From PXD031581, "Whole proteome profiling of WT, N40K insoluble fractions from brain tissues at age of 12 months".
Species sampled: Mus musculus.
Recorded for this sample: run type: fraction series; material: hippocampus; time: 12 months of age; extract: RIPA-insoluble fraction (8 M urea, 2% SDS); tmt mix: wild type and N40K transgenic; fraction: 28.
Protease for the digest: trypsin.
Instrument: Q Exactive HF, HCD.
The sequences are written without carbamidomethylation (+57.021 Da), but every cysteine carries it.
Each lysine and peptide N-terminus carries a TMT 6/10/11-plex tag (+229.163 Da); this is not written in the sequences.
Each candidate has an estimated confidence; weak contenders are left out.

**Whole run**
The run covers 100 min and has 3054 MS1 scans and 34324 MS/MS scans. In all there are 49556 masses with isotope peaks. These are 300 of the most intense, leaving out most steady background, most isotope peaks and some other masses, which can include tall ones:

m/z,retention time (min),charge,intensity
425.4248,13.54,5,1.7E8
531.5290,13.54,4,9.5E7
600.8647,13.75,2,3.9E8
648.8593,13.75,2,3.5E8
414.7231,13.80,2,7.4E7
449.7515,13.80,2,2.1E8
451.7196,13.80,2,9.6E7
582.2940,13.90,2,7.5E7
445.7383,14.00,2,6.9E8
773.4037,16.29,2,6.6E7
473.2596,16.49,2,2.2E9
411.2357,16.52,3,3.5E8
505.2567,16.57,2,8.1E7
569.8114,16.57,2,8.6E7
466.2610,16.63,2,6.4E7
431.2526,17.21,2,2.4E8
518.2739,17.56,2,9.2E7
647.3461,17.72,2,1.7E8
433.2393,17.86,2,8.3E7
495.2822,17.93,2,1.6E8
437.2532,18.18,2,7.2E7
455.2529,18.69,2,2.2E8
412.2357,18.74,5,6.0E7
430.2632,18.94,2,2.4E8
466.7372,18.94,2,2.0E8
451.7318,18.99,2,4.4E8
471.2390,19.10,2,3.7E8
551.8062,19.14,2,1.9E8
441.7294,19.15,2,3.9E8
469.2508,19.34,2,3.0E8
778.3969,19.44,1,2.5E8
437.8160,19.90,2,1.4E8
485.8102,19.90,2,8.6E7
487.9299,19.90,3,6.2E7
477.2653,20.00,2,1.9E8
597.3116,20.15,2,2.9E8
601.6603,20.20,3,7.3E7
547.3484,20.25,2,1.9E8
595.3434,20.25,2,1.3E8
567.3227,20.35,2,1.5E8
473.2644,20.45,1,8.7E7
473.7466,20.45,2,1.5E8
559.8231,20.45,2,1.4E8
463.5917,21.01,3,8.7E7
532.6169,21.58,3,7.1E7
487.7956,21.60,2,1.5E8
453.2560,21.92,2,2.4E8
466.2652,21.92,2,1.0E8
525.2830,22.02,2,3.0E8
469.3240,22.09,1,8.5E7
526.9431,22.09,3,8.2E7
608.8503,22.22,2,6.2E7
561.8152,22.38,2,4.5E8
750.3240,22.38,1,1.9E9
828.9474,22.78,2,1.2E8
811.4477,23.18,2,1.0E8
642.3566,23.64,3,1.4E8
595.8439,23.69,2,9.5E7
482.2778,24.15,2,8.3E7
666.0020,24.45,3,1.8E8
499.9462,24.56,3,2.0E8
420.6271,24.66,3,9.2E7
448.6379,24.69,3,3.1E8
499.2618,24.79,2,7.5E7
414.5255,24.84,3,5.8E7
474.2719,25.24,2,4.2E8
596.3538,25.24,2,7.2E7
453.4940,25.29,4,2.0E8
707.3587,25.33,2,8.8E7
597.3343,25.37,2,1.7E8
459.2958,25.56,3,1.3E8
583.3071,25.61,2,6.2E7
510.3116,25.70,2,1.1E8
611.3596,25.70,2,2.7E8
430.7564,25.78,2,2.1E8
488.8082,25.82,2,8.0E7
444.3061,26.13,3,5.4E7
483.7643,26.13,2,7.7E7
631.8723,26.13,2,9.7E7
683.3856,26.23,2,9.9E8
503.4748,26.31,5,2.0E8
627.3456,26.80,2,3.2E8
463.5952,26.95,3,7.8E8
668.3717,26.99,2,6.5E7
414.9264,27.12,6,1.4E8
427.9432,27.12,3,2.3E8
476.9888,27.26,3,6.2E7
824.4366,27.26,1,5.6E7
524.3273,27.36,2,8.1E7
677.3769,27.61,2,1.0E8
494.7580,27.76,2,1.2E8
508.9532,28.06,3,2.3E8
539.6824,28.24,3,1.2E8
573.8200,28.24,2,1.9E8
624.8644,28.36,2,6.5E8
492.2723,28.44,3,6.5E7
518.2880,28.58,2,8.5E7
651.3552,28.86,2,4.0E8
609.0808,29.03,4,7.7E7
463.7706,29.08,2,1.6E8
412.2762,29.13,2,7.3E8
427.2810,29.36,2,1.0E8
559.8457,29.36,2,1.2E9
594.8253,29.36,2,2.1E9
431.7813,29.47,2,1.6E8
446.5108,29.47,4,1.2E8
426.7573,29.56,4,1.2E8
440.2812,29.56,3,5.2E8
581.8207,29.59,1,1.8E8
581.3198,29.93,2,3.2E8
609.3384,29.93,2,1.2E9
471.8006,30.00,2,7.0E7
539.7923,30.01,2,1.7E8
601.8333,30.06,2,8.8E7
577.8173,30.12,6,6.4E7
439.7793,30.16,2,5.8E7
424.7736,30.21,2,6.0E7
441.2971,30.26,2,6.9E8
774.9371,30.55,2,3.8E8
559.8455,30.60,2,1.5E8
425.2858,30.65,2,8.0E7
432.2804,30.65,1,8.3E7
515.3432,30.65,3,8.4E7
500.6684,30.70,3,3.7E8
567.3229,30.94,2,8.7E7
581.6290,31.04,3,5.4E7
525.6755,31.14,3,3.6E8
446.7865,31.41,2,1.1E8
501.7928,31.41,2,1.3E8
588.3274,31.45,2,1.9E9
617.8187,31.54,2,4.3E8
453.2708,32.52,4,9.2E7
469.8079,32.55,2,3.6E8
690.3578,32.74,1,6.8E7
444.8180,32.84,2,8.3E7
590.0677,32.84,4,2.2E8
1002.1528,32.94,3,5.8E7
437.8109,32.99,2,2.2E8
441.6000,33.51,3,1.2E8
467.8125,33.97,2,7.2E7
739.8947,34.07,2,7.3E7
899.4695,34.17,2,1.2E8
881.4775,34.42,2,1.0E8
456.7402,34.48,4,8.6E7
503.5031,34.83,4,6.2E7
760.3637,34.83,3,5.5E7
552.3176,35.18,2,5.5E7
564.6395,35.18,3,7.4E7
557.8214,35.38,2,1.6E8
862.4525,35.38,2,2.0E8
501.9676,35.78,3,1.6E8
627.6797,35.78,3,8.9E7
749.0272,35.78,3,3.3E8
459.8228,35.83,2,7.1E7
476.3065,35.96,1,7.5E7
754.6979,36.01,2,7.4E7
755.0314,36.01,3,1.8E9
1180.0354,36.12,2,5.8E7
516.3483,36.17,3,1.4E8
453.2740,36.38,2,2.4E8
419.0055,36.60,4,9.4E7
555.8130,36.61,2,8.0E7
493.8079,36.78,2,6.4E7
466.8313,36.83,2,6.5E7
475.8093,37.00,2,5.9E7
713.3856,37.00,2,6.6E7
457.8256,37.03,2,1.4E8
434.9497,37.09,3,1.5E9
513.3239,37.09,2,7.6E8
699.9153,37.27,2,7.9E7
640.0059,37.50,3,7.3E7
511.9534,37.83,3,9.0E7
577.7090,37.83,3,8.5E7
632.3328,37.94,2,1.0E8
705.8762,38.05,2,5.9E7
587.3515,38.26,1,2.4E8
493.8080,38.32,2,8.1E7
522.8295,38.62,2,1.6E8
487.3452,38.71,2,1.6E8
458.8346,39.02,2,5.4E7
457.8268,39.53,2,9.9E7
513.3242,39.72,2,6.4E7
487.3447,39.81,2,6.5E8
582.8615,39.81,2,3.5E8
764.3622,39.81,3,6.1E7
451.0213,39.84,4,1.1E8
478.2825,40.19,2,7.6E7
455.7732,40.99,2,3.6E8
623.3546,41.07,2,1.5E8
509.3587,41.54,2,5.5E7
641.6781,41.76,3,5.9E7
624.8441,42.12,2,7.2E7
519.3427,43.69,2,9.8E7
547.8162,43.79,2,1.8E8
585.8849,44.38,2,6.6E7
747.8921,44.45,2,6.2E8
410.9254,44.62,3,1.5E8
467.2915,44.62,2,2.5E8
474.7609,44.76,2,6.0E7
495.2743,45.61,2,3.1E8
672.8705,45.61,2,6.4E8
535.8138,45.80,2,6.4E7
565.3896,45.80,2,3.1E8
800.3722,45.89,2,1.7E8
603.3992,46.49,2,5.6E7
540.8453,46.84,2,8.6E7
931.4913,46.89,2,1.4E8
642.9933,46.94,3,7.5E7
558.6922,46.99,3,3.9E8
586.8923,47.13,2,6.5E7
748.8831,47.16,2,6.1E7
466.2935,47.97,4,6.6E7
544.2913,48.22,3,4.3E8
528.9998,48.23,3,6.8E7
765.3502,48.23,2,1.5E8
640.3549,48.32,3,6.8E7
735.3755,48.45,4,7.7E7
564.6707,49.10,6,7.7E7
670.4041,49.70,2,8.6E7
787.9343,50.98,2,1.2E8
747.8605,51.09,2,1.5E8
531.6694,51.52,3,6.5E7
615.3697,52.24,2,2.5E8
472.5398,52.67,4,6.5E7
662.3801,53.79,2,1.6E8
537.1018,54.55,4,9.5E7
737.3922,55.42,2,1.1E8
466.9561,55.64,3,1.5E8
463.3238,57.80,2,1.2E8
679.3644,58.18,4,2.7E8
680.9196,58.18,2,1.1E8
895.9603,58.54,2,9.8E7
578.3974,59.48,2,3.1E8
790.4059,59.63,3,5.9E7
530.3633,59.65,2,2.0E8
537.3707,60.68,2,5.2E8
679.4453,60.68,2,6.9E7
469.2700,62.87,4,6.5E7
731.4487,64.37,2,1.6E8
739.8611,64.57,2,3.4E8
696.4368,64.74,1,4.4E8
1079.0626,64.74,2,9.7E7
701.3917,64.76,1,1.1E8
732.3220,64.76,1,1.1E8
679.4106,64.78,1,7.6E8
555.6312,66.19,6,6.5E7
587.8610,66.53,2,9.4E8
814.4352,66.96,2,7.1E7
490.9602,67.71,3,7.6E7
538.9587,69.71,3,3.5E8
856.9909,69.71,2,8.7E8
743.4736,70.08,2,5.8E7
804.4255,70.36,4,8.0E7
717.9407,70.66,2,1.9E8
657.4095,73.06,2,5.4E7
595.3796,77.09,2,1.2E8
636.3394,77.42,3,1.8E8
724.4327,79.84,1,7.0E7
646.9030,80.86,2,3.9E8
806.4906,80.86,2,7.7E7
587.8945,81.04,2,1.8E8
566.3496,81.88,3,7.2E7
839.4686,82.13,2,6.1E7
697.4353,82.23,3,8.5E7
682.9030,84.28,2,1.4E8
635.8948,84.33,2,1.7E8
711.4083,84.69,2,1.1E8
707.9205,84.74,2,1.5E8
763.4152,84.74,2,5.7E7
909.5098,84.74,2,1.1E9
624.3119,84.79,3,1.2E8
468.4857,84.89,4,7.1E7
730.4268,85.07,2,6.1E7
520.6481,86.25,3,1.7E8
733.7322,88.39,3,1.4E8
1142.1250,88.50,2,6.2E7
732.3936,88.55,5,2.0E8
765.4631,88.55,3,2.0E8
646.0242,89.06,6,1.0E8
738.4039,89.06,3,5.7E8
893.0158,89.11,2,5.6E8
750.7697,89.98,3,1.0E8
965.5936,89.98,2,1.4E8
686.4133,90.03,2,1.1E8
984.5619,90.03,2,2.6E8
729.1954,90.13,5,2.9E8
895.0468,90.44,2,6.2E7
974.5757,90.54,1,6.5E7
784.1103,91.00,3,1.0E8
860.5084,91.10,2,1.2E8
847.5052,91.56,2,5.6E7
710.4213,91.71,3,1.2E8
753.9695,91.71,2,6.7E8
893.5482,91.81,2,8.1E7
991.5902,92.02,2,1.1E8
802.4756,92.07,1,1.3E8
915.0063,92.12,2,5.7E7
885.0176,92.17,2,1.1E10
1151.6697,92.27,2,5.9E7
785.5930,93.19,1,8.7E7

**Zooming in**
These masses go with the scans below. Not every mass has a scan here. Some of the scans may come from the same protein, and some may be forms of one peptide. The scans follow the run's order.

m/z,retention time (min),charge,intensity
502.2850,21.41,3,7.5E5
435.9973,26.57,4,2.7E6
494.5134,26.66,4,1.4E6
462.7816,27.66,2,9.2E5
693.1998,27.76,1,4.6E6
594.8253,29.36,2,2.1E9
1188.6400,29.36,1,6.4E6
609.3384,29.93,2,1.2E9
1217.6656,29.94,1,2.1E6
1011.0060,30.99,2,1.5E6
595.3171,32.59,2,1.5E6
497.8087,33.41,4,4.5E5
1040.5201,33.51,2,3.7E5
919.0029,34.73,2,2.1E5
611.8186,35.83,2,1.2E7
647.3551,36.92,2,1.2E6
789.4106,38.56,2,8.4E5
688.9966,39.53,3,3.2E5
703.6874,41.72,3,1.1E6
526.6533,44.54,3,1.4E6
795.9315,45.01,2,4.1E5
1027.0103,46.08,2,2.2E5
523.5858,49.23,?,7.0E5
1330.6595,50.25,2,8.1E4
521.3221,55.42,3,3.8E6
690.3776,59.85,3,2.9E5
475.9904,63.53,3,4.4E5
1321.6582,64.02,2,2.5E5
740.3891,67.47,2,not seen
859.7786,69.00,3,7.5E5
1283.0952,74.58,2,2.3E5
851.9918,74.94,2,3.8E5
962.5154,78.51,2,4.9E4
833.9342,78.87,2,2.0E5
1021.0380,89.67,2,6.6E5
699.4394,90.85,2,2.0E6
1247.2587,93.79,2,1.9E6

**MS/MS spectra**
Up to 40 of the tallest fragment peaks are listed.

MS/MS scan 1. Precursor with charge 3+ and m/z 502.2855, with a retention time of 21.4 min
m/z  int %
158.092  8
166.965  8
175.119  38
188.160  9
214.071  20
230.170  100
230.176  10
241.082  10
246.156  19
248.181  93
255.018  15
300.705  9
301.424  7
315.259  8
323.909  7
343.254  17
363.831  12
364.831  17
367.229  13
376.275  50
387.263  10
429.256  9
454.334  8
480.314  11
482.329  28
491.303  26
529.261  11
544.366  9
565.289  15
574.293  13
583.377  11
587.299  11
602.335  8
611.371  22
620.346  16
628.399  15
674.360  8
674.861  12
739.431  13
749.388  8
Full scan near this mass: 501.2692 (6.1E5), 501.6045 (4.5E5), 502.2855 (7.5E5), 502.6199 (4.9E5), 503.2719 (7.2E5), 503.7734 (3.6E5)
Peptide call: LREQEEDK 99%
Fragment ions: 376.275 is y1, 491.303 is y2, 246.156 is y2²⁺, 620.346 is y3, 749.388 is y4, 343.254 is b1, 628.399 is b3, 565.289 is b7²⁺, 602.335 is y3-H2O, 482.329 is b2-NH3, 611.371 is b3-NH3, 739.431 is b4-NH3, 315.259 is a1, 230.170 is intact tag

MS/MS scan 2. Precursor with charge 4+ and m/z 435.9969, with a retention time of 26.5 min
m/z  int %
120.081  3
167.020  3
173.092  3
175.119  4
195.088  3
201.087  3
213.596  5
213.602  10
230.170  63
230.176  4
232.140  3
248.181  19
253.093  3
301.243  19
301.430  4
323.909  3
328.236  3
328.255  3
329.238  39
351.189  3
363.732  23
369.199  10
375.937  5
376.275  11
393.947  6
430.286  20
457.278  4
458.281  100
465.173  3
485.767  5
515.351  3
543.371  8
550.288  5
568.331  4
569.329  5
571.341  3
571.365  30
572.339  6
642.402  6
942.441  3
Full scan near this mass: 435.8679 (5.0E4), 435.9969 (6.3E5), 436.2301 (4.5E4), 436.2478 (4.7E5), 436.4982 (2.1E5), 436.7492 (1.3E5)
Peptide call: VELAEEDHGRK 99%
Fragment ions: 376.275 is y1, 363.732 is y4²⁺, 485.767 is y6²⁺, 550.288 is y7²⁺, 329.238 is b1, 458.281 is b2, 571.365 is b3, 642.402 is b4, 515.351 is y2-NH3, 301.243 is a1, 430.286 is a2, 543.371 is a3, 173.092 is int. AE-CO, 195.088 is int. HG, 201.087 is int. AE, 253.093 is int. DH, 351.189 is int. HGR, 230.170 is intact tag

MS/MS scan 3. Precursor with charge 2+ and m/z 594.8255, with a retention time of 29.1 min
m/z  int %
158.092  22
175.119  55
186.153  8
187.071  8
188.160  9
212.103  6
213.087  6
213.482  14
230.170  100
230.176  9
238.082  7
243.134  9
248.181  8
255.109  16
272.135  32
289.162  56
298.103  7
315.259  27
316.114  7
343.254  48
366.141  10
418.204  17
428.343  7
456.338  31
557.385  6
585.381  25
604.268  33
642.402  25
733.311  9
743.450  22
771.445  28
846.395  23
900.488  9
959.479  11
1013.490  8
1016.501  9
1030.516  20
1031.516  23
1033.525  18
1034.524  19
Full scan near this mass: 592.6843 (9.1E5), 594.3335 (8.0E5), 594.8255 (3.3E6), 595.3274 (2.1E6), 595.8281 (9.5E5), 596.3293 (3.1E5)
Peptide call: LLEGEENR 99%
Fragment ions: 175.119 is y1, 289.162 is y2, 418.204 is y3, 604.268 is y5, 733.311 is y6, 846.395 is y7, 343.254 is b1, 456.338 is b2, 585.381 is b3, 642.402 is b4, 771.445 is b5, 900.488 is b6, 158.092 is y1-NH3, 272.135 is y2-NH3, 315.259 is a1, 428.343 is a2, 557.385 is a3, 743.450 is a5, 187.071 is int. EG, 243.134 is int. LE, 298.103 is int. EGE-H2O, 316.114 is int. EGE, 230.170 is intact tag

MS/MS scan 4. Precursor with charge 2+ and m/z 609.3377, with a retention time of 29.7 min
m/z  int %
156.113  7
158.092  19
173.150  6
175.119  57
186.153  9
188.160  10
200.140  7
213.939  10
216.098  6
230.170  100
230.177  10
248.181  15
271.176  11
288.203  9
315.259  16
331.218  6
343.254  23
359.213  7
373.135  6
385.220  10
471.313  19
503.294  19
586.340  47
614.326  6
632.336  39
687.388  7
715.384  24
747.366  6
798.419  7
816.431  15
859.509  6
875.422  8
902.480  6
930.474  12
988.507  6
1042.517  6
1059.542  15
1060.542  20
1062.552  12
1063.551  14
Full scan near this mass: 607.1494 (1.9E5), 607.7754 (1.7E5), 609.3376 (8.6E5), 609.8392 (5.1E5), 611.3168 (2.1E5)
Peptide call: LQDETNLR 99%
Fragment ions: 175.119 is y1, 288.203 is y2, 503.294 is y4, 632.336 is y5, 747.366 is y6, 875.422 is y7, 343.254 is b1, 471.313 is b2, 586.340 is b3, 715.384 is b4, 816.431 is b5, 930.474 is b6, 158.092 is y1-NH3, 271.176 is y2-NH3, 385.220 is y3-NH3, 614.326 is y5-H2O, 798.419 is b5-H2O, 315.259 is a1, 687.388 is a4, 902.480 is a6, 216.098 is int. TN, 373.135 is int. QDE, 230.170 is intact tag

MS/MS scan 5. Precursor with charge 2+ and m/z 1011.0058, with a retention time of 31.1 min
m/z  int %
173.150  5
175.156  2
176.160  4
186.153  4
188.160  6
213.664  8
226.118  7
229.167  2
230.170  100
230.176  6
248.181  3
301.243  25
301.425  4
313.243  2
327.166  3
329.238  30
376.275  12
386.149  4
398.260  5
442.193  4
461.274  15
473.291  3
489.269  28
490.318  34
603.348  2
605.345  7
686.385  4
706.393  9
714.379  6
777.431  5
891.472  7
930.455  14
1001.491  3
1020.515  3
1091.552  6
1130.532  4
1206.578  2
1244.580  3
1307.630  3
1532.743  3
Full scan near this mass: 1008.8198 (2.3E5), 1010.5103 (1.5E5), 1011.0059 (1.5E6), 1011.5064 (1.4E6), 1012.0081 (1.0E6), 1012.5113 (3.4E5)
Peptide call: VCPQTDAENATDNK 99%
Fragment ions: 376.275 is y1, 490.318 is y2, 605.345 is y3, 706.393 is y4, 777.431 is y5, 891.472 is y6, 1020.515 is y7, 1091.552 is y8, 1206.578 is y9, 1307.630 is y10, 1532.743 is y12, 329.238 is b1, 489.269 is b2, 714.379 is b4, 930.455 is b6, 1001.491 is b7, 1130.532 is b8, 1244.580 is b9, 473.291 is y2-NH3, 301.243 is a1, 461.274 is a2, 686.385 is a4, 226.118 is int. PQ, 327.166 is int. PQT, 386.149 is int. CPQ, 442.193 is int. PQTD, 230.170 is intact tag

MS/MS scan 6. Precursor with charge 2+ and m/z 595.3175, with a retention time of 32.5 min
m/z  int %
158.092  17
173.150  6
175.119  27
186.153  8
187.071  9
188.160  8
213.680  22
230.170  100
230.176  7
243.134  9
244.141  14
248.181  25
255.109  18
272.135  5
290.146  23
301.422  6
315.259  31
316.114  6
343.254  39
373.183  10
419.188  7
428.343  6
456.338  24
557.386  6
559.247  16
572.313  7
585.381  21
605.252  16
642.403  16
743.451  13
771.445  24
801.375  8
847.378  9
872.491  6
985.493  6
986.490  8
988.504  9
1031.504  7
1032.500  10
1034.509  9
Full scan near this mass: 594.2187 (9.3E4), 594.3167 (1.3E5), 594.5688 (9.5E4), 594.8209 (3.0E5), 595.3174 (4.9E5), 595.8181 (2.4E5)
Compared with scan 3, the neutral mass is about 0.98 Da heavier. The peaks in common include scan 3's b1, b2, b3, b4, b5 and y1. Moved by the same mass: that scan's y2 to 290.146, y3 to 419.188, y5 to 605.252, y7 to 847.378.
Peptide call: LLEGEEN[+0.9840]R 98%
Fragment ions: 175.119 is y1, 290.146 is y2, 419.188 is y3, 605.252 is y5, 847.378 is y7, 343.254 is b1, 456.338 is b2, 585.381 is b3, 642.403 is b4, 771.445 is b5, 158.092 is y1-NH3, 272.135 is y2-H2O, 315.259 is a1, 428.343 is a2, 557.386 is a3, 743.451 is a5, 187.071 is int. EG, 243.134 is int. LE, 316.114 is int. EGE, 230.170 is intact tag

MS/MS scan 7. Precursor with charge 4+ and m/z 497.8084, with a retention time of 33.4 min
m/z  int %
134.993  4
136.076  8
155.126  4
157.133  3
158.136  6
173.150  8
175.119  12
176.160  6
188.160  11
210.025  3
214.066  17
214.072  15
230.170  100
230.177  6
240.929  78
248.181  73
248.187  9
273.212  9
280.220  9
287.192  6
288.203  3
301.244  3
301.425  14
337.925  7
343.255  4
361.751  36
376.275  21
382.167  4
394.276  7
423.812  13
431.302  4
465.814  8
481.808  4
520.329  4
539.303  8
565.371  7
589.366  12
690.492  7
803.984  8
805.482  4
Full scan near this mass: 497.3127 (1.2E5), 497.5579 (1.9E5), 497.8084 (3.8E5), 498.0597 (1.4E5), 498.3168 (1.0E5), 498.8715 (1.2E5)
Peptide call: unknown

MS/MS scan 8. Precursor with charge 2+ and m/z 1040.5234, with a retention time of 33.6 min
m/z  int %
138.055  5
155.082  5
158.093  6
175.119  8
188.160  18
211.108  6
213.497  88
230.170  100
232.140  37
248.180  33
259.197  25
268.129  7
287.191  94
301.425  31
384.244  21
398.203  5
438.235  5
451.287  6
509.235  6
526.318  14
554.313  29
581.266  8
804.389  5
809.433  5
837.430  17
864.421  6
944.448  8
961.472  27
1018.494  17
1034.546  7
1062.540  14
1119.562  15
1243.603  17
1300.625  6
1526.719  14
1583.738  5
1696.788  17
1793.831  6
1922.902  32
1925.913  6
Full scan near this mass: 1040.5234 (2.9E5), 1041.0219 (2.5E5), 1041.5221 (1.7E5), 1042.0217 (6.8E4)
Peptide call: unidentified

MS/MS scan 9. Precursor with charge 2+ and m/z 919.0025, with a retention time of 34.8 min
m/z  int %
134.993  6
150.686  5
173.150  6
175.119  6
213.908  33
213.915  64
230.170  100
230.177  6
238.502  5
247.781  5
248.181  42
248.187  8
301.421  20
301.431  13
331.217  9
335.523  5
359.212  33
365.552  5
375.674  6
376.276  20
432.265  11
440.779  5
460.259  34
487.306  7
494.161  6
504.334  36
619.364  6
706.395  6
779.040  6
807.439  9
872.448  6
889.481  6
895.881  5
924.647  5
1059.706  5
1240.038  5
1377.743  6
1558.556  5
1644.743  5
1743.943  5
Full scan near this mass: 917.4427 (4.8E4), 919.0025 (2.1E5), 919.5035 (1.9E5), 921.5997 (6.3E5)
Peptide call: ETPTTSAITSDQK 99%
Fragment ions: 376.276 is y1, 504.334 is y2, 619.364 is y3, 706.395 is y4, 807.439 is y5, 1377.743 is y11, 359.212 is b1, 460.259 is b2, 487.306 is y2-NH3, 331.217 is a1, 432.265 is a2, 230.170 is intact tag

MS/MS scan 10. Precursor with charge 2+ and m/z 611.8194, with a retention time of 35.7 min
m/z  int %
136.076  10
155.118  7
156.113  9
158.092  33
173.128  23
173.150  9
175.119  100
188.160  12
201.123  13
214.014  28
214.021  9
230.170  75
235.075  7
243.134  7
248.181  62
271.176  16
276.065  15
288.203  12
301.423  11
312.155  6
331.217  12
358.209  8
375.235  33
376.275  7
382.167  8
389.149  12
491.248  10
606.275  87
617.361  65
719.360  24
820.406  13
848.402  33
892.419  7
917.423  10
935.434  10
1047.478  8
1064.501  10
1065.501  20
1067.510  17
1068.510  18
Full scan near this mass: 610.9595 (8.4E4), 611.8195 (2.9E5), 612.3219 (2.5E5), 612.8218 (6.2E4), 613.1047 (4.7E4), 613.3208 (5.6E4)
Peptide call: TCDLESLR 99%
Fragment ions: 175.119 is y1, 288.203 is y2, 375.235 is y3, 617.361 is y5, 892.419 is y7, 331.217 is b1, 491.248 is b2, 606.275 is b3, 719.360 is b4, 848.402 is b5, 935.434 is b6, 158.092 is y1-NH3, 271.176 is y2-NH3, 358.209 is y3-NH3, 917.423 is b6-H2O, 820.406 is a5, 173.128 is int. SL-CO, 201.123 is int. SL, 243.134 is int. LE, 276.065 is int. CD, 389.149 is int. CDL, 230.170 is intact tag

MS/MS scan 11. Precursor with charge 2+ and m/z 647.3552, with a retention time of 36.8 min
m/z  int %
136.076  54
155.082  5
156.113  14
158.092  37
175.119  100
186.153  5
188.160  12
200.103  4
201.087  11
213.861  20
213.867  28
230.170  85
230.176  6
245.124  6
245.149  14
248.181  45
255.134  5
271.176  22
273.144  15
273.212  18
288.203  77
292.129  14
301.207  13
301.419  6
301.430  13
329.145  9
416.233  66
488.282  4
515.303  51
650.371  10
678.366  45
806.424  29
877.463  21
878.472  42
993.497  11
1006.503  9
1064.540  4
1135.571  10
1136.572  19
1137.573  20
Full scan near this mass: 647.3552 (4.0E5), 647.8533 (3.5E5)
Peptide call: ADVYQAELR 99%
Fragment ions: 175.119 is y1, 288.203 is y2, 488.282 is y4, 878.472 is y7, 993.497 is y8, 301.207 is b1, 416.233 is b2, 515.303 is b3, 678.366 is b4, 806.424 is b5, 877.463 is b6, 1006.503 is b7, 158.092 is y1-NH3, 271.176 is y2-NH3, 273.212 is a1, 650.371 is a4, 200.103 is int. QA, 201.087 is int. AE, 292.129 is int. YQ, 329.145 is int. QAE, 136.076 is Imm-Y, 230.170 is intact tag

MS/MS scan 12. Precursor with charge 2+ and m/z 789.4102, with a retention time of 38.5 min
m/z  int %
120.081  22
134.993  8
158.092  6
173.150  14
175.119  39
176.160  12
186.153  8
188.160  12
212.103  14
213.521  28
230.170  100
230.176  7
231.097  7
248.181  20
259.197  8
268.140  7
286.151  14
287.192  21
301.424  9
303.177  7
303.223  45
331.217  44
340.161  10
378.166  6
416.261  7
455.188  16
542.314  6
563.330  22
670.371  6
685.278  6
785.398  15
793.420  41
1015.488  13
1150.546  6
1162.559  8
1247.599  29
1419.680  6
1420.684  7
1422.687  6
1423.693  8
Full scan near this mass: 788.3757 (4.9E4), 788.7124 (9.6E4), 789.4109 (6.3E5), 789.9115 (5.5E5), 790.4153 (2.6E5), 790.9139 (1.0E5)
Peptide call: TPNQDTEFLQR 99%
Fragment ions: 175.119 is y1, 303.177 is y2, 416.261 is y3, 563.330 is y4, 793.420 is y6, 1150.546 is y9, 1247.599 is y10, 331.217 is b1, 542.314 is b3, 670.371 is b4, 785.398 is b5, 1015.488 is b7, 1162.559 is b8, 158.092 is y1-NH3, 286.151 is y2-NH3, 303.223 is a1, 212.103 is int. PN, 231.097 is int. TE, 340.161 is int. PNQ, 378.166 is int. TEF, 455.188 is int. PNQD, 685.278 is int. PNQDTE, 120.081 is Imm-F, 230.170 is intact tag

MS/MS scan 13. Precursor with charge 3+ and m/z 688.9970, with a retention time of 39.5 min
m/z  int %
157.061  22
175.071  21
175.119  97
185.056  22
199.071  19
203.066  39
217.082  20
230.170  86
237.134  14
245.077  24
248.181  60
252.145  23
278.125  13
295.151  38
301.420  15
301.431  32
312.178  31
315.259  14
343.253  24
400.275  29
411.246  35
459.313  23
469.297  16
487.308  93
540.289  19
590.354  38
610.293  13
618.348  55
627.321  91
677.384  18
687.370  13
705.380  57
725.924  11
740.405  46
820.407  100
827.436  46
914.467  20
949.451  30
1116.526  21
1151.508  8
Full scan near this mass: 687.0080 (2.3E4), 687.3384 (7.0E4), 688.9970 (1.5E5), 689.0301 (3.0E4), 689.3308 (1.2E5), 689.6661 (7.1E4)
Peptide call: IGSMSDESDSSLSEVHR 99%
Fragment ions: 175.119 is y1, 312.178 is y2, 411.246 is y3, 540.289 is y4, 627.321 is y5, 740.405 is y6, 827.436 is y7, 914.467 is y8, 1116.526 is y10, 343.253 is b1, 400.275 is b2, 487.308 is b3, 618.348 is b4, 705.380 is b5, 820.407 is b6, 949.451 is b7, 1151.508 is b9, 295.151 is y2-NH3, 610.293 is y5-NH3, 469.297 is b3-H2O, 687.370 is b5-H2O, 315.259 is a1, 459.313 is a3, 590.354 is a4, 677.384 is a5, 157.061 is int. SS-H2O, 175.071 is int. SS, 185.056 is int. SD-H2O, 199.071 is int. ES-H2O, 203.066 is int. SD, 217.082 is int. ES, 237.134 is int. VH, 245.077 is int. DE, 230.170 is intact tag

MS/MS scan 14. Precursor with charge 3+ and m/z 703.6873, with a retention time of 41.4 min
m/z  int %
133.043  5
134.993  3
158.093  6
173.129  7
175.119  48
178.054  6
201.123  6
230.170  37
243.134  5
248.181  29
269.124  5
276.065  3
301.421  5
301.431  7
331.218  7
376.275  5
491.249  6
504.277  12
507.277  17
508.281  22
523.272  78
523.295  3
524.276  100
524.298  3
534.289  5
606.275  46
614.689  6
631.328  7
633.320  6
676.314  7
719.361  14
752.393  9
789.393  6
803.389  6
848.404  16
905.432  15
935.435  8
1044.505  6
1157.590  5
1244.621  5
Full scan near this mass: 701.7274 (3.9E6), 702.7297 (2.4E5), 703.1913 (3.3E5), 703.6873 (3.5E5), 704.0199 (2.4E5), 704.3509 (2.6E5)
Relative to scan 10, this peptide measures about 886.42 Da heavier. Shared peaks include scan 10's b1, b2, b3, b4, b5, b6 and y1.
Peptide call: TCDLESLRGTNESLER 99%
Fragment ions: 175.119 is y1, 504.277 is y4, 633.320 is y5, 905.432 is y8, 752.393 is y13²⁺, 331.218 is b1, 491.249 is b2, 606.275 is b3, 719.361 is b4, 848.404 is b5, 935.435 is b6, 631.328 is b9²⁺, 803.389 is b12²⁺, 158.093 is y1-NH3, 1044.505 is y9-NH3, 1157.590 is y10-NH3, 1244.621 is b9-NH3, 133.043 is Imm-C(cam), 230.170 is intact tag

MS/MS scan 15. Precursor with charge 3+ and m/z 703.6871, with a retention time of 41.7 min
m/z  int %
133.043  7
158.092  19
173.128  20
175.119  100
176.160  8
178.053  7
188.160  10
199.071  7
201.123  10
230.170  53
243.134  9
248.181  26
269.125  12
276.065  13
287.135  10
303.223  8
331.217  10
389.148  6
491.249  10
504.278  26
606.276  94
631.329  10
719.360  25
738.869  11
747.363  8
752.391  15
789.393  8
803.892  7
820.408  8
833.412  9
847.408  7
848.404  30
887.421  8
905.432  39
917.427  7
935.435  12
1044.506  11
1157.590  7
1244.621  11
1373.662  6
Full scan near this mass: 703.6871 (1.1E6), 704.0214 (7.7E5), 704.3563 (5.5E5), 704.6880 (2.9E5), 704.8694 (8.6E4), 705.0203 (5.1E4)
The same precursor as scan 14 and at about the same time. Recurring here: scan 14's b4, b5, b6, b9²⁺, y1, y4, y8 and y13²⁺.
Peptide call: TCDLESLRGTNESLER 99%
Fragment ions: 175.119 is y1, 504.278 is y4, 747.363 is y6, 905.432 is y8, 752.391 is y13²⁺, 331.217 is b1, 491.249 is b2, 606.276 is b3, 719.360 is b4, 848.404 is b5, 935.435 is b6, 631.329 is b9²⁺, 738.869 is b11²⁺, 158.092 is y1-NH3, 287.135 is y2-NH3, 887.421 is y8-H2O, 1044.506 is y9-NH3, 1157.590 is y10-NH3, 1373.662 is y12-NH3, 917.427 is b6-H2O, 1244.621 is b9-NH3, 303.223 is a1, 820.408 is a5, 173.128 is int. SL-CO, 201.123 is int. SL, 243.134 is int. LE, 276.065 is int. CD, 389.148 is int. CDL, 133.043 is Imm-C(cam), 230.170 is intact tag

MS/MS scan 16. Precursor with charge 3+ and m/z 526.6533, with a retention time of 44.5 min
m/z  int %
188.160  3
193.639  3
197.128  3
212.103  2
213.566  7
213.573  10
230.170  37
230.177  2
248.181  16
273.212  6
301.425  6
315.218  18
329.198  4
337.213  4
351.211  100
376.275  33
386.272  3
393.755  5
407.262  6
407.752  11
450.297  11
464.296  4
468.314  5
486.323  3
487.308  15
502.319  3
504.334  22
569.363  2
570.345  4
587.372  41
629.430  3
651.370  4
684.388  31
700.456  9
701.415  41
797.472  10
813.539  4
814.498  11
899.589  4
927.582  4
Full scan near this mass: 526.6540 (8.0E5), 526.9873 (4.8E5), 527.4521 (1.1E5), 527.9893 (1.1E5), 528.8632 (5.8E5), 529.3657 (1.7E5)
Peptide call: RVTDIIM[+15.9949]QK 99%
Fragment ions: 376.275 is y1, 504.334 is y2, 651.370 is y3, 386.272 is b1, 193.639 is b1²⁺, 701.415 is b4, 351.211 is b4²⁺, 814.498 is b5, 407.752 is b5²⁺, 927.582 is b6, 464.296 is b6²⁺, 486.323 is y2-H2O, 487.308 is y2-NH3, 587.372 is y3-CH4SO, 700.456 is y4-CH4SO, 813.539 is y5-CH4SO, 468.314 is b2-NH3, 569.363 is b3-NH3, 684.388 is b4-NH3, 797.472 is b5-NH3, 899.589 is a6, 230.170 is intact tag

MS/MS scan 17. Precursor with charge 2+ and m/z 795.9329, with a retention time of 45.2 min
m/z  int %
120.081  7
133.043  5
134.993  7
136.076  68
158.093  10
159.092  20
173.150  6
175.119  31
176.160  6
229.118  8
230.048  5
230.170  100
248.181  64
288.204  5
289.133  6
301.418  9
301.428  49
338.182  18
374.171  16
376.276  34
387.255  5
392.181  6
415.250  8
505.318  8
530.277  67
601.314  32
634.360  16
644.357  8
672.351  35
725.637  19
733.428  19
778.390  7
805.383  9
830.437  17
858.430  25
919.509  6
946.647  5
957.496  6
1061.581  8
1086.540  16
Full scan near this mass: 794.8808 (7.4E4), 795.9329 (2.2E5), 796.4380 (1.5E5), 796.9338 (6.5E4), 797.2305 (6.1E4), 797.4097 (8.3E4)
Peptide call: GQDAAWVEEK 99%
Fragment ions: 376.276 is y1, 505.318 is y2, 634.360 is y3, 733.428 is y4, 919.509 is y5, 1061.581 is y7, 415.250 is b2, 530.277 is b3, 601.314 is b4, 672.351 is b5, 858.430 is b6, 957.496 is b7, 1086.540 is b8, 387.255 is a2, 644.357 is a5, 830.437 is a6, 159.092 is Imm-W, 230.170 is intact tag

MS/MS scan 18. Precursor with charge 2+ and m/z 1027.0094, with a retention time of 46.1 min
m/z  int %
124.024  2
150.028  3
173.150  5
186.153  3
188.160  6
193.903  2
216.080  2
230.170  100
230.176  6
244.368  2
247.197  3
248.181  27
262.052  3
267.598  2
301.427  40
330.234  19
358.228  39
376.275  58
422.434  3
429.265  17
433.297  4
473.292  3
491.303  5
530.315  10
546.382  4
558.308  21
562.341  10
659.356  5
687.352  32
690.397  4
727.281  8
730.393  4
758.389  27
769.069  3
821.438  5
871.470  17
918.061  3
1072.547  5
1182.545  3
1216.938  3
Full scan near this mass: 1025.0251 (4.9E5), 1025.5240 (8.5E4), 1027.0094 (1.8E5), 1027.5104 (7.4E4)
Peptide call: QAEEALSNCMQADK 99%
Fragment ions: 376.275 is y1, 491.303 is y2, 562.341 is y3, 690.397 is y4, 821.438 is y5, 1182.545 is y8, 358.228 is b1, 429.265 is b2, 558.308 is b3, 687.352 is b4, 758.389 is b5, 871.470 is b6, 1072.547 is b8, 473.292 is y2-H2O, 330.234 is a1, 530.315 is a3, 659.356 is a4, 730.393 is a5, 230.170 is intact tag

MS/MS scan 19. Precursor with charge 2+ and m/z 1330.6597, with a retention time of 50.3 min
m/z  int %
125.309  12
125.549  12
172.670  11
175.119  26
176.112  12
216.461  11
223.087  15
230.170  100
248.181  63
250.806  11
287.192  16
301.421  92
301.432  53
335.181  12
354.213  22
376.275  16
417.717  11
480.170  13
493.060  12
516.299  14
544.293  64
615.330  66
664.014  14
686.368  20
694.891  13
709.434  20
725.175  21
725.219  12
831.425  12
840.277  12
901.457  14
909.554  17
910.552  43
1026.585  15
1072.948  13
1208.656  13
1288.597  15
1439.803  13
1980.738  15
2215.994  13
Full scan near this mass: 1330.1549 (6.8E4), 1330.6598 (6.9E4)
Peptide call: GGAEAAGSAGGAAGGDM[+15.9949]TDSIPLQPVR via the M+2 peak 90%
Fragment ions: 175.119 is y1, 709.434 is y6, 909.554 is y8, 287.192 is b1, 544.293 is b4, 615.330 is b5, 686.368 is b6, 901.457 is b9, 354.213 is y3-NH3, 1208.656 is y11-CH4SO, 516.299 is a4, 230.170 is intact tag, 910.552 is y8+i

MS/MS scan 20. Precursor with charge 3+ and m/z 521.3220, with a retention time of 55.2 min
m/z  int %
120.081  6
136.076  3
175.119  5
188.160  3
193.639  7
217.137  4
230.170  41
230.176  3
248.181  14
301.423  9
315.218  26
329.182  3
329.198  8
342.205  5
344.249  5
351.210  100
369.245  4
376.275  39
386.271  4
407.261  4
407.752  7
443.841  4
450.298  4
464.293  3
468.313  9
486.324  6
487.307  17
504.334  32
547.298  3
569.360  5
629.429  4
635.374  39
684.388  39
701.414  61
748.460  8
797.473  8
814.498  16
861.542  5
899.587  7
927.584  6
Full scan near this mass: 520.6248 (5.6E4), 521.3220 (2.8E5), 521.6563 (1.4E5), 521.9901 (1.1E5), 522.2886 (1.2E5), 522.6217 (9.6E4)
Against scan 16, the neutral mass is about 15.99 Da lighter. Shared peaks include scan 16's b4, b4²⁺, b5, b5²⁺, b6, b6²⁺, y1 and y2. Moved by the same mass: scan 16's y3 to 635.374.
Peptide call: RVTDIIMQK 99%
Fragment ions: 376.275 is y1, 504.334 is y2, 635.374 is y3, 748.460 is y4, 861.542 is y5, 386.271 is b1, 193.639 is b1²⁺, 701.414 is b4, 351.210 is b4²⁺, 814.498 is b5, 407.752 is b5²⁺, 927.584 is b6, 464.293 is b6²⁺, 486.324 is y2-H2O, 487.307 is y2-NH3, 468.313 is b2-NH3, 569.360 is b3-NH3, 684.388 is b4-NH3, 342.205 is b4-H2O²⁺, 797.473 is b5-NH3, 899.587 is a6, 230.170 is intact tag

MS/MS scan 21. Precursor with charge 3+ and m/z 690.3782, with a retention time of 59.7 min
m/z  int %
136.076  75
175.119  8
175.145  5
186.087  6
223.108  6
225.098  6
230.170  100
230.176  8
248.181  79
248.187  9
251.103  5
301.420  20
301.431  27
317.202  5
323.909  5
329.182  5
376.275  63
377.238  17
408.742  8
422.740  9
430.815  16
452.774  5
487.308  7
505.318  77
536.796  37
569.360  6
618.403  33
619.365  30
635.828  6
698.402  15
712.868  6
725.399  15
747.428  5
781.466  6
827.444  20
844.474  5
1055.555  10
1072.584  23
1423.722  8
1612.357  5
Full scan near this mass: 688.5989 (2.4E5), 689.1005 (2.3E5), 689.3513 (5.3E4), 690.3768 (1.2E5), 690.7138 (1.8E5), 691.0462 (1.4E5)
Peptide call: SRLEELDESYIEK 99%
Fragment ions: 376.275 is y1, 505.318 is y2, 618.403 is y3, 781.466 is y4, 317.202 is b1, 844.474 is b5, 422.740 is b5²⁺, 1072.584 is b7, 536.796 is b7²⁺, 487.308 is y2-H2O, 569.360 is b3-NH3, 698.402 is b4-NH3, 827.444 is b5-NH3, 1055.555 is b7-NH3, 635.828 is b9-H2O²⁺, 223.108 is int. SY-CO, 251.103 is int. SY, 136.076 is Imm-Y, 230.170 is intact tag

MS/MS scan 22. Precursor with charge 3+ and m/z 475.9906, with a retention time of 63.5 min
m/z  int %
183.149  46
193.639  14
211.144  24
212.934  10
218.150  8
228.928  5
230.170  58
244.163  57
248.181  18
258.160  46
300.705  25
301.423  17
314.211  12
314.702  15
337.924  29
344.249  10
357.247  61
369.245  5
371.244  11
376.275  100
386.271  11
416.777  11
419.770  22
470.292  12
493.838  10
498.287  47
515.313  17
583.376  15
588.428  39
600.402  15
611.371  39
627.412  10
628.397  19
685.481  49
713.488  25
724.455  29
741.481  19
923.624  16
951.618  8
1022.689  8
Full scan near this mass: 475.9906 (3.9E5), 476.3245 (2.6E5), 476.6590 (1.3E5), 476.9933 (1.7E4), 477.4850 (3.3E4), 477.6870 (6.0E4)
Peptide call: REILPLVK 99%
Fragment ions: 376.275 is y1, 588.428 is y3, 685.481 is y4, 386.271 is b1, 193.639 is b1²⁺, 515.313 is b2, 258.160 is b2²⁺, 628.397 is b3, 314.702 is b3²⁺, 741.481 is b4, 371.244 is b4²⁺, 419.770 is b5²⁺, 951.618 is b6, 1022.689 is y7-H2O, 498.287 is b2-NH3, 611.371 is b3-NH3, 724.455 is b4-NH3, 600.402 is a3, 713.488 is a4, 923.624 is a6, 183.149 is int. LP-CO, 211.144 is int. LP, 230.170 is intact tag

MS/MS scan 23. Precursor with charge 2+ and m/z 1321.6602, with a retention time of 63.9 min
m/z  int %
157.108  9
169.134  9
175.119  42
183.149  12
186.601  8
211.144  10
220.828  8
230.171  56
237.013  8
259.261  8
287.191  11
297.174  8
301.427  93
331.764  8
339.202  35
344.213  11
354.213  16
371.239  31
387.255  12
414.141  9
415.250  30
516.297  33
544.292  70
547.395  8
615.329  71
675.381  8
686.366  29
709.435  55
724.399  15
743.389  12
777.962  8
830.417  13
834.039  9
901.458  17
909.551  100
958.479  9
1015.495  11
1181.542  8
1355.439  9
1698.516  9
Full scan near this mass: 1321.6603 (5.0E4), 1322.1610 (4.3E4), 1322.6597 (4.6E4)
Peptide call: GGAEAAGSAGGAAGGDMTDSIPLQPVR 99%
Fragment ions: 175.119 is y1, 371.239 is y3, 709.435 is y6, 909.551 is y8, 287.191 is b1, 344.213 is b2, 415.250 is b3, 544.292 is b4, 615.329 is b5, 686.366 is b6, 743.389 is b7, 830.417 is b8, 901.458 is b9, 958.479 is b10, 1015.495 is b11, 157.108 is y1-H2O, 354.213 is y3-NH3, 387.255 is a3, 516.297 is a4, 183.149 is int. IP-CO, 211.144 is int. IP, 339.202 is int. PLQ, 230.171 is intact tag

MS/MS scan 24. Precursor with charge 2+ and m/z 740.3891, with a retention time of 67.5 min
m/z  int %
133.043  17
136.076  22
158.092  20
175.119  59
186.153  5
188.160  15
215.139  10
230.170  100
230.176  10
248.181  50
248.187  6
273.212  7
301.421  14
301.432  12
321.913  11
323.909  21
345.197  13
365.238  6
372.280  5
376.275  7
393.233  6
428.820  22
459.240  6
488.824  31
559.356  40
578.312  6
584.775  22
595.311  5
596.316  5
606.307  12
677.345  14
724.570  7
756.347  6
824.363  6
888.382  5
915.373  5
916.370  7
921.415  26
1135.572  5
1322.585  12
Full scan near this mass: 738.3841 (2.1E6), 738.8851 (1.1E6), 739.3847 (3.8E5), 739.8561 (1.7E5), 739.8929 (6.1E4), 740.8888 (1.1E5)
Peptide call: DNFAQ[+0.9840]DLGTLR 95%
Fragment ions: 175.119 is y1, 559.356 is y5, 1135.572 is y10, 345.197 is b1, 459.240 is b2, 606.307 is b3, 677.345 is b4, 921.415 is b6, 158.092 is y1-NH3, 578.312 is a3, 230.170 is intact tag

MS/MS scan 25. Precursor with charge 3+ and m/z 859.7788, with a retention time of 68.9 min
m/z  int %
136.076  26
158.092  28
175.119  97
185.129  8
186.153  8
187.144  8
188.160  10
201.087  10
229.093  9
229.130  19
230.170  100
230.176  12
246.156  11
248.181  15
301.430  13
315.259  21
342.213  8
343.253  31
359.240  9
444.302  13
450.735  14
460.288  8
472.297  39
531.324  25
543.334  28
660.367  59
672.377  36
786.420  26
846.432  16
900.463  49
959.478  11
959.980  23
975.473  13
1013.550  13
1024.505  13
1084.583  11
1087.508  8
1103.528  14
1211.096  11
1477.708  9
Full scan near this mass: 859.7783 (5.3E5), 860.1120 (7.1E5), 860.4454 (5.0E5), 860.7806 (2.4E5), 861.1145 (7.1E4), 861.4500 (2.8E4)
Peptide call: LEAENNLAAYRQEADEATLAR 99%
Fragment ions: 175.119 is y1, 246.156 is y2, 359.240 is y3, 460.288 is y4, 531.324 is y5, 660.367 is y6, 846.432 is y8, 975.473 is y9, 1103.528 is y10, 343.253 is b1, 472.297 is b2, 543.334 is b3, 672.377 is b4, 786.420 is b5, 900.463 is b6, 1013.550 is b7, 1084.583 is b8, 959.478 is b15²⁺, 158.092 is y1-NH3, 229.130 is y2-NH3, 342.213 is y3-NH3, 315.259 is a1, 444.302 is a2, 185.129 is int. LA, 201.087 is int. EA, 229.093 is int. NN, 136.076 is Imm-Y, 230.170 is intact tag, 959.980 is b15²⁺+i

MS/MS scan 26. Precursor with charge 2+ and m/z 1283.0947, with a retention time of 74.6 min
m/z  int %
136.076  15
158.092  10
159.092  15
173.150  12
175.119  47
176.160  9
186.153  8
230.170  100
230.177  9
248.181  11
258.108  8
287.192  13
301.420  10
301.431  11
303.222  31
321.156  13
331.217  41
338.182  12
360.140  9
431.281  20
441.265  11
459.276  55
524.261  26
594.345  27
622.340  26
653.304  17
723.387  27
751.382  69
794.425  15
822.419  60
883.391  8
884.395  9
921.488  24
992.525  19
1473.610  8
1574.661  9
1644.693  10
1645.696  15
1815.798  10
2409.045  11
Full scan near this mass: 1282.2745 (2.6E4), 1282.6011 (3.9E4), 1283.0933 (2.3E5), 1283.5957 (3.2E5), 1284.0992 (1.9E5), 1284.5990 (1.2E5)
Peptide call: TQYEAVATSNMQETEEWYR 99%
Fragment ions: 175.119 is y1, 338.182 is y2, 524.261 is y3, 653.304 is y4, 883.391 is y6, 1644.693 is y13, 331.217 is b1, 459.276 is b2, 622.340 is b3, 751.382 is b4, 822.419 is b5, 921.488 is b6, 992.525 is b7, 158.092 is y1-NH3, 321.156 is y2-NH3, 441.265 is b2-H2O, 303.222 is a1, 431.281 is a2, 594.345 is a3, 723.387 is a4, 794.425 is a5, 258.108 is int. QE, 360.140 is int. ETE, 136.076 is Imm-Y, 159.092 is Imm-W, 230.170 is intact tag, 884.395 is y6+i, 1645.696 is y13+i

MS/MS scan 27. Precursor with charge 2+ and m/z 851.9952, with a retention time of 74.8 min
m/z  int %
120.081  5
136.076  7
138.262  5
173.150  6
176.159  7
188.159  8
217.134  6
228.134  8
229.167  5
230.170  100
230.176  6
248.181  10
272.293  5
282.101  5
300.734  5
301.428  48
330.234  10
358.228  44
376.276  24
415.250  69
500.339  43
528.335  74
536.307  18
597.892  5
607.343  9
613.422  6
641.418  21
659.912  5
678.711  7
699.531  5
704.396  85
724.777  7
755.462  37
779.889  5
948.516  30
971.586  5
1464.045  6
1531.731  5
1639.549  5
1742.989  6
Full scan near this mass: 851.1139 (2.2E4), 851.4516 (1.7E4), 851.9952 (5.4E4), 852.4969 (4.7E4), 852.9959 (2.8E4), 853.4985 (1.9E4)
Peptide call: QGIINPFPACK 90%
Fragment ions: 376.276 is y1, 536.307 is y2, 607.343 is y3, 704.396 is y4, 948.516 is y6, 358.228 is b1, 415.250 is b2, 528.335 is b3, 641.418 is b4, 755.462 is b5, 330.234 is a1, 500.339 is a3, 613.422 is a4, 228.134 is int. IN, 120.081 is Imm-F, 230.170 is intact tag

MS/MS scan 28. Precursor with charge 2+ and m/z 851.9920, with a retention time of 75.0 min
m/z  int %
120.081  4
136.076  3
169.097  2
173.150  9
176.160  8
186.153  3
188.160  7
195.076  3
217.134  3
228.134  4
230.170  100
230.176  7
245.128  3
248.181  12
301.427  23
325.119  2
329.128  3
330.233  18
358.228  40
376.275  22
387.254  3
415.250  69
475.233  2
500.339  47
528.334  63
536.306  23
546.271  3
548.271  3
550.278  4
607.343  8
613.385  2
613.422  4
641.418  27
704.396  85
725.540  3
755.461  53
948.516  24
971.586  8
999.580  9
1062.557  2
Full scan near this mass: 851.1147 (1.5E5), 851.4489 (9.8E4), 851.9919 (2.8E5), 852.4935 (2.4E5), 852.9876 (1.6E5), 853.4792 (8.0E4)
Same precursor as scan 27 and at about the same time. The peaks in common include that scan's b3, b4, b5, y1, y2, y3, y4 and y6.
Peptide call: QGIINPFPACK 99%
Fragment ions: 376.275 is y1, 536.306 is y2, 607.343 is y3, 704.396 is y4, 948.516 is y6, 1062.557 is y7, 358.228 is b1, 415.250 is b2, 528.334 is b3, 641.418 is b4, 755.461 is b5, 999.580 is b7, 330.233 is a1, 387.254 is a2, 500.339 is a3, 613.422 is a4, 971.586 is a7, 169.097 is int. PA, 217.134 is int. PF-CO, 228.134 is int. IN, 245.128 is int. PF, 329.128 is int. PAC, 120.081 is Imm-F, 230.170 is intact tag

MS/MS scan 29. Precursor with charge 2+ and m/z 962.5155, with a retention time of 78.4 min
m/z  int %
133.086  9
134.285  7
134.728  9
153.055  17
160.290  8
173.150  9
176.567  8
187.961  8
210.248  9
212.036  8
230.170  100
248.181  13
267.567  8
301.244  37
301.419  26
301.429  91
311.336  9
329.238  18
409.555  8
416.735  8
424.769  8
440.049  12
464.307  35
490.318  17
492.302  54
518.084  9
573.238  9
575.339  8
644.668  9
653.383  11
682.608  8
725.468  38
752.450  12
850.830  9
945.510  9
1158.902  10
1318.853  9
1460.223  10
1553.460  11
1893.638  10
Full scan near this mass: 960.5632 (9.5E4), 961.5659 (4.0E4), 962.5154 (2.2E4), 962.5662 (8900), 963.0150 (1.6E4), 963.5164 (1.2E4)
Peptide call: VYM[+15.9949]PCLYVYNK 98%
Fragment ions: 490.318 is y2, 653.383 is y3, 752.450 is y4, 329.238 is b1, 492.302 is b2, 575.339 is b3-CH4SO, 945.510 is b6-CH4SO, 301.244 is a1, 464.307 is a2, 230.170 is intact tag

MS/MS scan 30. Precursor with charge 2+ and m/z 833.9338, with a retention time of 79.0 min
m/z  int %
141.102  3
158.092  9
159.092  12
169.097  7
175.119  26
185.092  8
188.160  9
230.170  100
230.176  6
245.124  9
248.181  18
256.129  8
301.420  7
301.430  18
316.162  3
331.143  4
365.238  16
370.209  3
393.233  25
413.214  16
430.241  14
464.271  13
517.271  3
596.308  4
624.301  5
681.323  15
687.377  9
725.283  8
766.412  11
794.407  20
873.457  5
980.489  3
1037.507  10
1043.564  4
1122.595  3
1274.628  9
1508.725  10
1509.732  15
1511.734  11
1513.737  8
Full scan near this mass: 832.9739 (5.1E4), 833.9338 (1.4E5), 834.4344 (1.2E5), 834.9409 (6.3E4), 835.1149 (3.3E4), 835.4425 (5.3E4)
Peptide call: YACGLWGLSPASR 99%
Fragment ions: 175.119 is y1, 430.241 is y4, 517.271 is y5, 687.377 is y7, 873.457 is y8, 1043.564 is y10, 1274.628 is y12, 393.233 is b1, 464.271 is b2, 624.301 is b3, 681.323 is b4, 794.407 is b5, 980.489 is b6, 1037.507 is b7, 158.092 is y1-NH3, 245.124 is y2-NH3, 316.162 is y3-NH3, 413.214 is y4-NH3, 365.238 is a1, 596.308 is a3, 766.412 is a5, 141.102 is int. PA-CO, 169.097 is int. PA, 185.092 is int. SP, 256.129 is int. SPA, 331.143 is int. CGL, 159.092 is Imm-W, 230.170 is intact tag

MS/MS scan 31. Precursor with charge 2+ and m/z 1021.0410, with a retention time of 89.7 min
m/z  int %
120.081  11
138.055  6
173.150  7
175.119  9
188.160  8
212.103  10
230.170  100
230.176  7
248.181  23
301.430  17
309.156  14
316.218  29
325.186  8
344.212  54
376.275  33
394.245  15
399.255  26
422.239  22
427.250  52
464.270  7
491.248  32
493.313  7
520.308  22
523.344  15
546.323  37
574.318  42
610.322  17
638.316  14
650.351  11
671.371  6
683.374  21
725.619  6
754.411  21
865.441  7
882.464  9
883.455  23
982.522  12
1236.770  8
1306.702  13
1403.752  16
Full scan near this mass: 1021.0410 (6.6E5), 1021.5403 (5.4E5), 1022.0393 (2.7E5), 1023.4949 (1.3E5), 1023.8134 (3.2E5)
Peptide call: NM[+15.9949]FPPNLVEACFK 99%
Fragment ions: 376.275 is y1, 523.344 is y2, 683.374 is y3, 754.411 is y4, 883.455 is y5, 982.522 is y6, 1306.702 is y9, 1403.752 is y10, 344.212 is b1, 491.248 is b2, 638.316 is b3, 865.441 is y5-H2O, 427.250 is b2-CH4SO, 574.318 is b3-CH4SO, 671.371 is b4-CH4SO, 882.464 is b6-CH4SO, 316.218 is a1, 610.322 is a3, 309.156 is int. PPN, 325.186 is int. PNL, 422.239 is int. PPNL, 650.351 is int. PPNLVE, 120.081 is Imm-F, 230.170 is intact tag

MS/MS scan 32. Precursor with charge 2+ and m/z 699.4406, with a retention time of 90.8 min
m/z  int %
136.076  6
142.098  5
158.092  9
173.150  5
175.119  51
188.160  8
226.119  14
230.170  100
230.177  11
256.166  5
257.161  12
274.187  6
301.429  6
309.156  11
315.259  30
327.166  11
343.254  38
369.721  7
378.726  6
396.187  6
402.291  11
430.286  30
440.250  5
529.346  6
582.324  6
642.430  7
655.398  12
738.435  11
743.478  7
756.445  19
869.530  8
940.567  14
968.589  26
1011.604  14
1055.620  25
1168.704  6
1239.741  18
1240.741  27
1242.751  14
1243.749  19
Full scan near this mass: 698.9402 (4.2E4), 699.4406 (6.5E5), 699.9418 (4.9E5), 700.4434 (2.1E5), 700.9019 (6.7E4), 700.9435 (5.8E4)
Peptide call: LSPQTLAAIVR 99%
Fragment ions: 175.119 is y1, 274.187 is y2, 529.346 is y5, 642.430 is y6, 743.478 is y7, 968.589 is y9, 1055.620 is y10, 343.254 is b1, 430.286 is b2, 655.398 is b4, 756.445 is b5, 869.530 is b6, 940.567 is b7, 1011.604 is b8, 158.092 is y1-NH3, 257.161 is y2-NH3, 738.435 is b5-H2O, 315.259 is a1, 402.291 is a2, 226.119 is int. PQ, 256.166 is int. LAA, 309.156 is int. PQT-H2O, 327.166 is int. PQT, 440.250 is int. PQTL, 582.324 is int. PQTLAA, 230.170 is intact tag

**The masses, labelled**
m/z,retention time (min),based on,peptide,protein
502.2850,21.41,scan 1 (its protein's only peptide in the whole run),LREQEEDK,Bmerb1 (rests on one peptide)
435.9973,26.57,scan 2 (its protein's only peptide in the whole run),VELAEEDHGRK,Wnk2 (rests on one peptide)
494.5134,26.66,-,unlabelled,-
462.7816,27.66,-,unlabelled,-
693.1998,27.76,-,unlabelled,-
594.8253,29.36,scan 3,LLEGEENR,Gfap (or a close relative)
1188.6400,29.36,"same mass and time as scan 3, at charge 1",LLEGEENR,Gfap (or a close relative)
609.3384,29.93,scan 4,LQDETNLR,Gfap
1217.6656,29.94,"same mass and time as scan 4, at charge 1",LQDETNLR,Gfap
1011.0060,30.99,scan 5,VCPQTDAENATDNK,Kif21a
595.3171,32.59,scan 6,LLEGEEN[+0.9840]R,Gfap (or a close relative)
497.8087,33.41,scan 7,unlabelled,-
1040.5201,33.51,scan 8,unlabelled,-
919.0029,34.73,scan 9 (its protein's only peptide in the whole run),ETPTTSAITSDQK,Fam234b (rests on one peptide)
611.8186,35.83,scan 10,TCDLESLR,Gfap
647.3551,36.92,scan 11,ADVYQAELR,Gfap
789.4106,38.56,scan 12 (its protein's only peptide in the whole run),TPNQDTEFLQR,Pnma2 (rests on one peptide)
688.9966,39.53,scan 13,IGSMSDESDSSLSEVHR,a variant or close relative of Kif21a
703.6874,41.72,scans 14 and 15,TCDLESLRGTNESLER,Gfap
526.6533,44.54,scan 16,RVTDIIM[+15.9949]QK,Kif21a
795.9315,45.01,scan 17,GQDAAWVEEK,Jakmip1
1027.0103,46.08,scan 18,QAEEALSNCMQADK,Jakmip1
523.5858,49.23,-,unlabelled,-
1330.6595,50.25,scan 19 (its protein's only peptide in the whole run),GGAEAAGSAGGAAGGDM[+15.9949]TDSIPLQPVR via the M+2 peak,Atp9a (rests on one peptide)
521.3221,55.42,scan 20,RVTDIIMQK,Kif21a
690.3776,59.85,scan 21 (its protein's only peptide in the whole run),SRLEELDESYIEK,Xpo6 (rests on one peptide)
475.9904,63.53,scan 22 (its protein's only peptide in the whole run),REILPLVK,Ppp4r4 (rests on one peptide)
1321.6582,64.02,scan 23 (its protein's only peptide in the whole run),GGAEAAGSAGGAAGGDMTDSIPLQPVR,Atp9a (rests on one peptide)
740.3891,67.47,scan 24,DNFAQ[+0.9840]DLGTLR,Gfap
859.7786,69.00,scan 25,LEAENNLAAYRQEADEATLAR,Gfap
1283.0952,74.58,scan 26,TQYEAVATSNMQETEEWYR,Gfap
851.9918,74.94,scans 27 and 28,QGIINPFPACK,a variant or close relative of Kif21a
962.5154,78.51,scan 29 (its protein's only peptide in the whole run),VYM[+15.9949]PCLYVYNK,Drg2 (rests on one peptide)
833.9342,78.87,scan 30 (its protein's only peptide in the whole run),YACGLWGLSPASR,Sf1 (rests on one peptide)
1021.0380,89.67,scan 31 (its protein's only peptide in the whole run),NM[+15.9949]FPPNLVEACFK,Slc1a3 (or a close relative) (rests on one peptide)
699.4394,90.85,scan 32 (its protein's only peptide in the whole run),LSPQTLAAIVR,Gca (rests on one peptide)
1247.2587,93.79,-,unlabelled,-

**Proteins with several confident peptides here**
- Scans 3, 4, 6, 10, 11, 14, 15, 24, 25 and 26: 8 peptides of Glial fibrillary acidic protein (Gfap, P03995). These scans cover residues 110-118, 139-149, 152-180, 237-255, 290-305 and 366-373 of its 430 residues. 1 of the peptides could also come from a close relative.
- Scans 5, 13, 16, 20, 27 and 28: 4 peptides of Kinesin-like protein KIF21A (Kif21a, Q9QXL2) or of its close relatives.
- Scans 17 and 18: 2 peptides of Janus kinase and microtubule-interacting protein 1 (Jakmip1, Q8BVL9). These scans cover residues 164-177 and 547-556 of its 626 residues.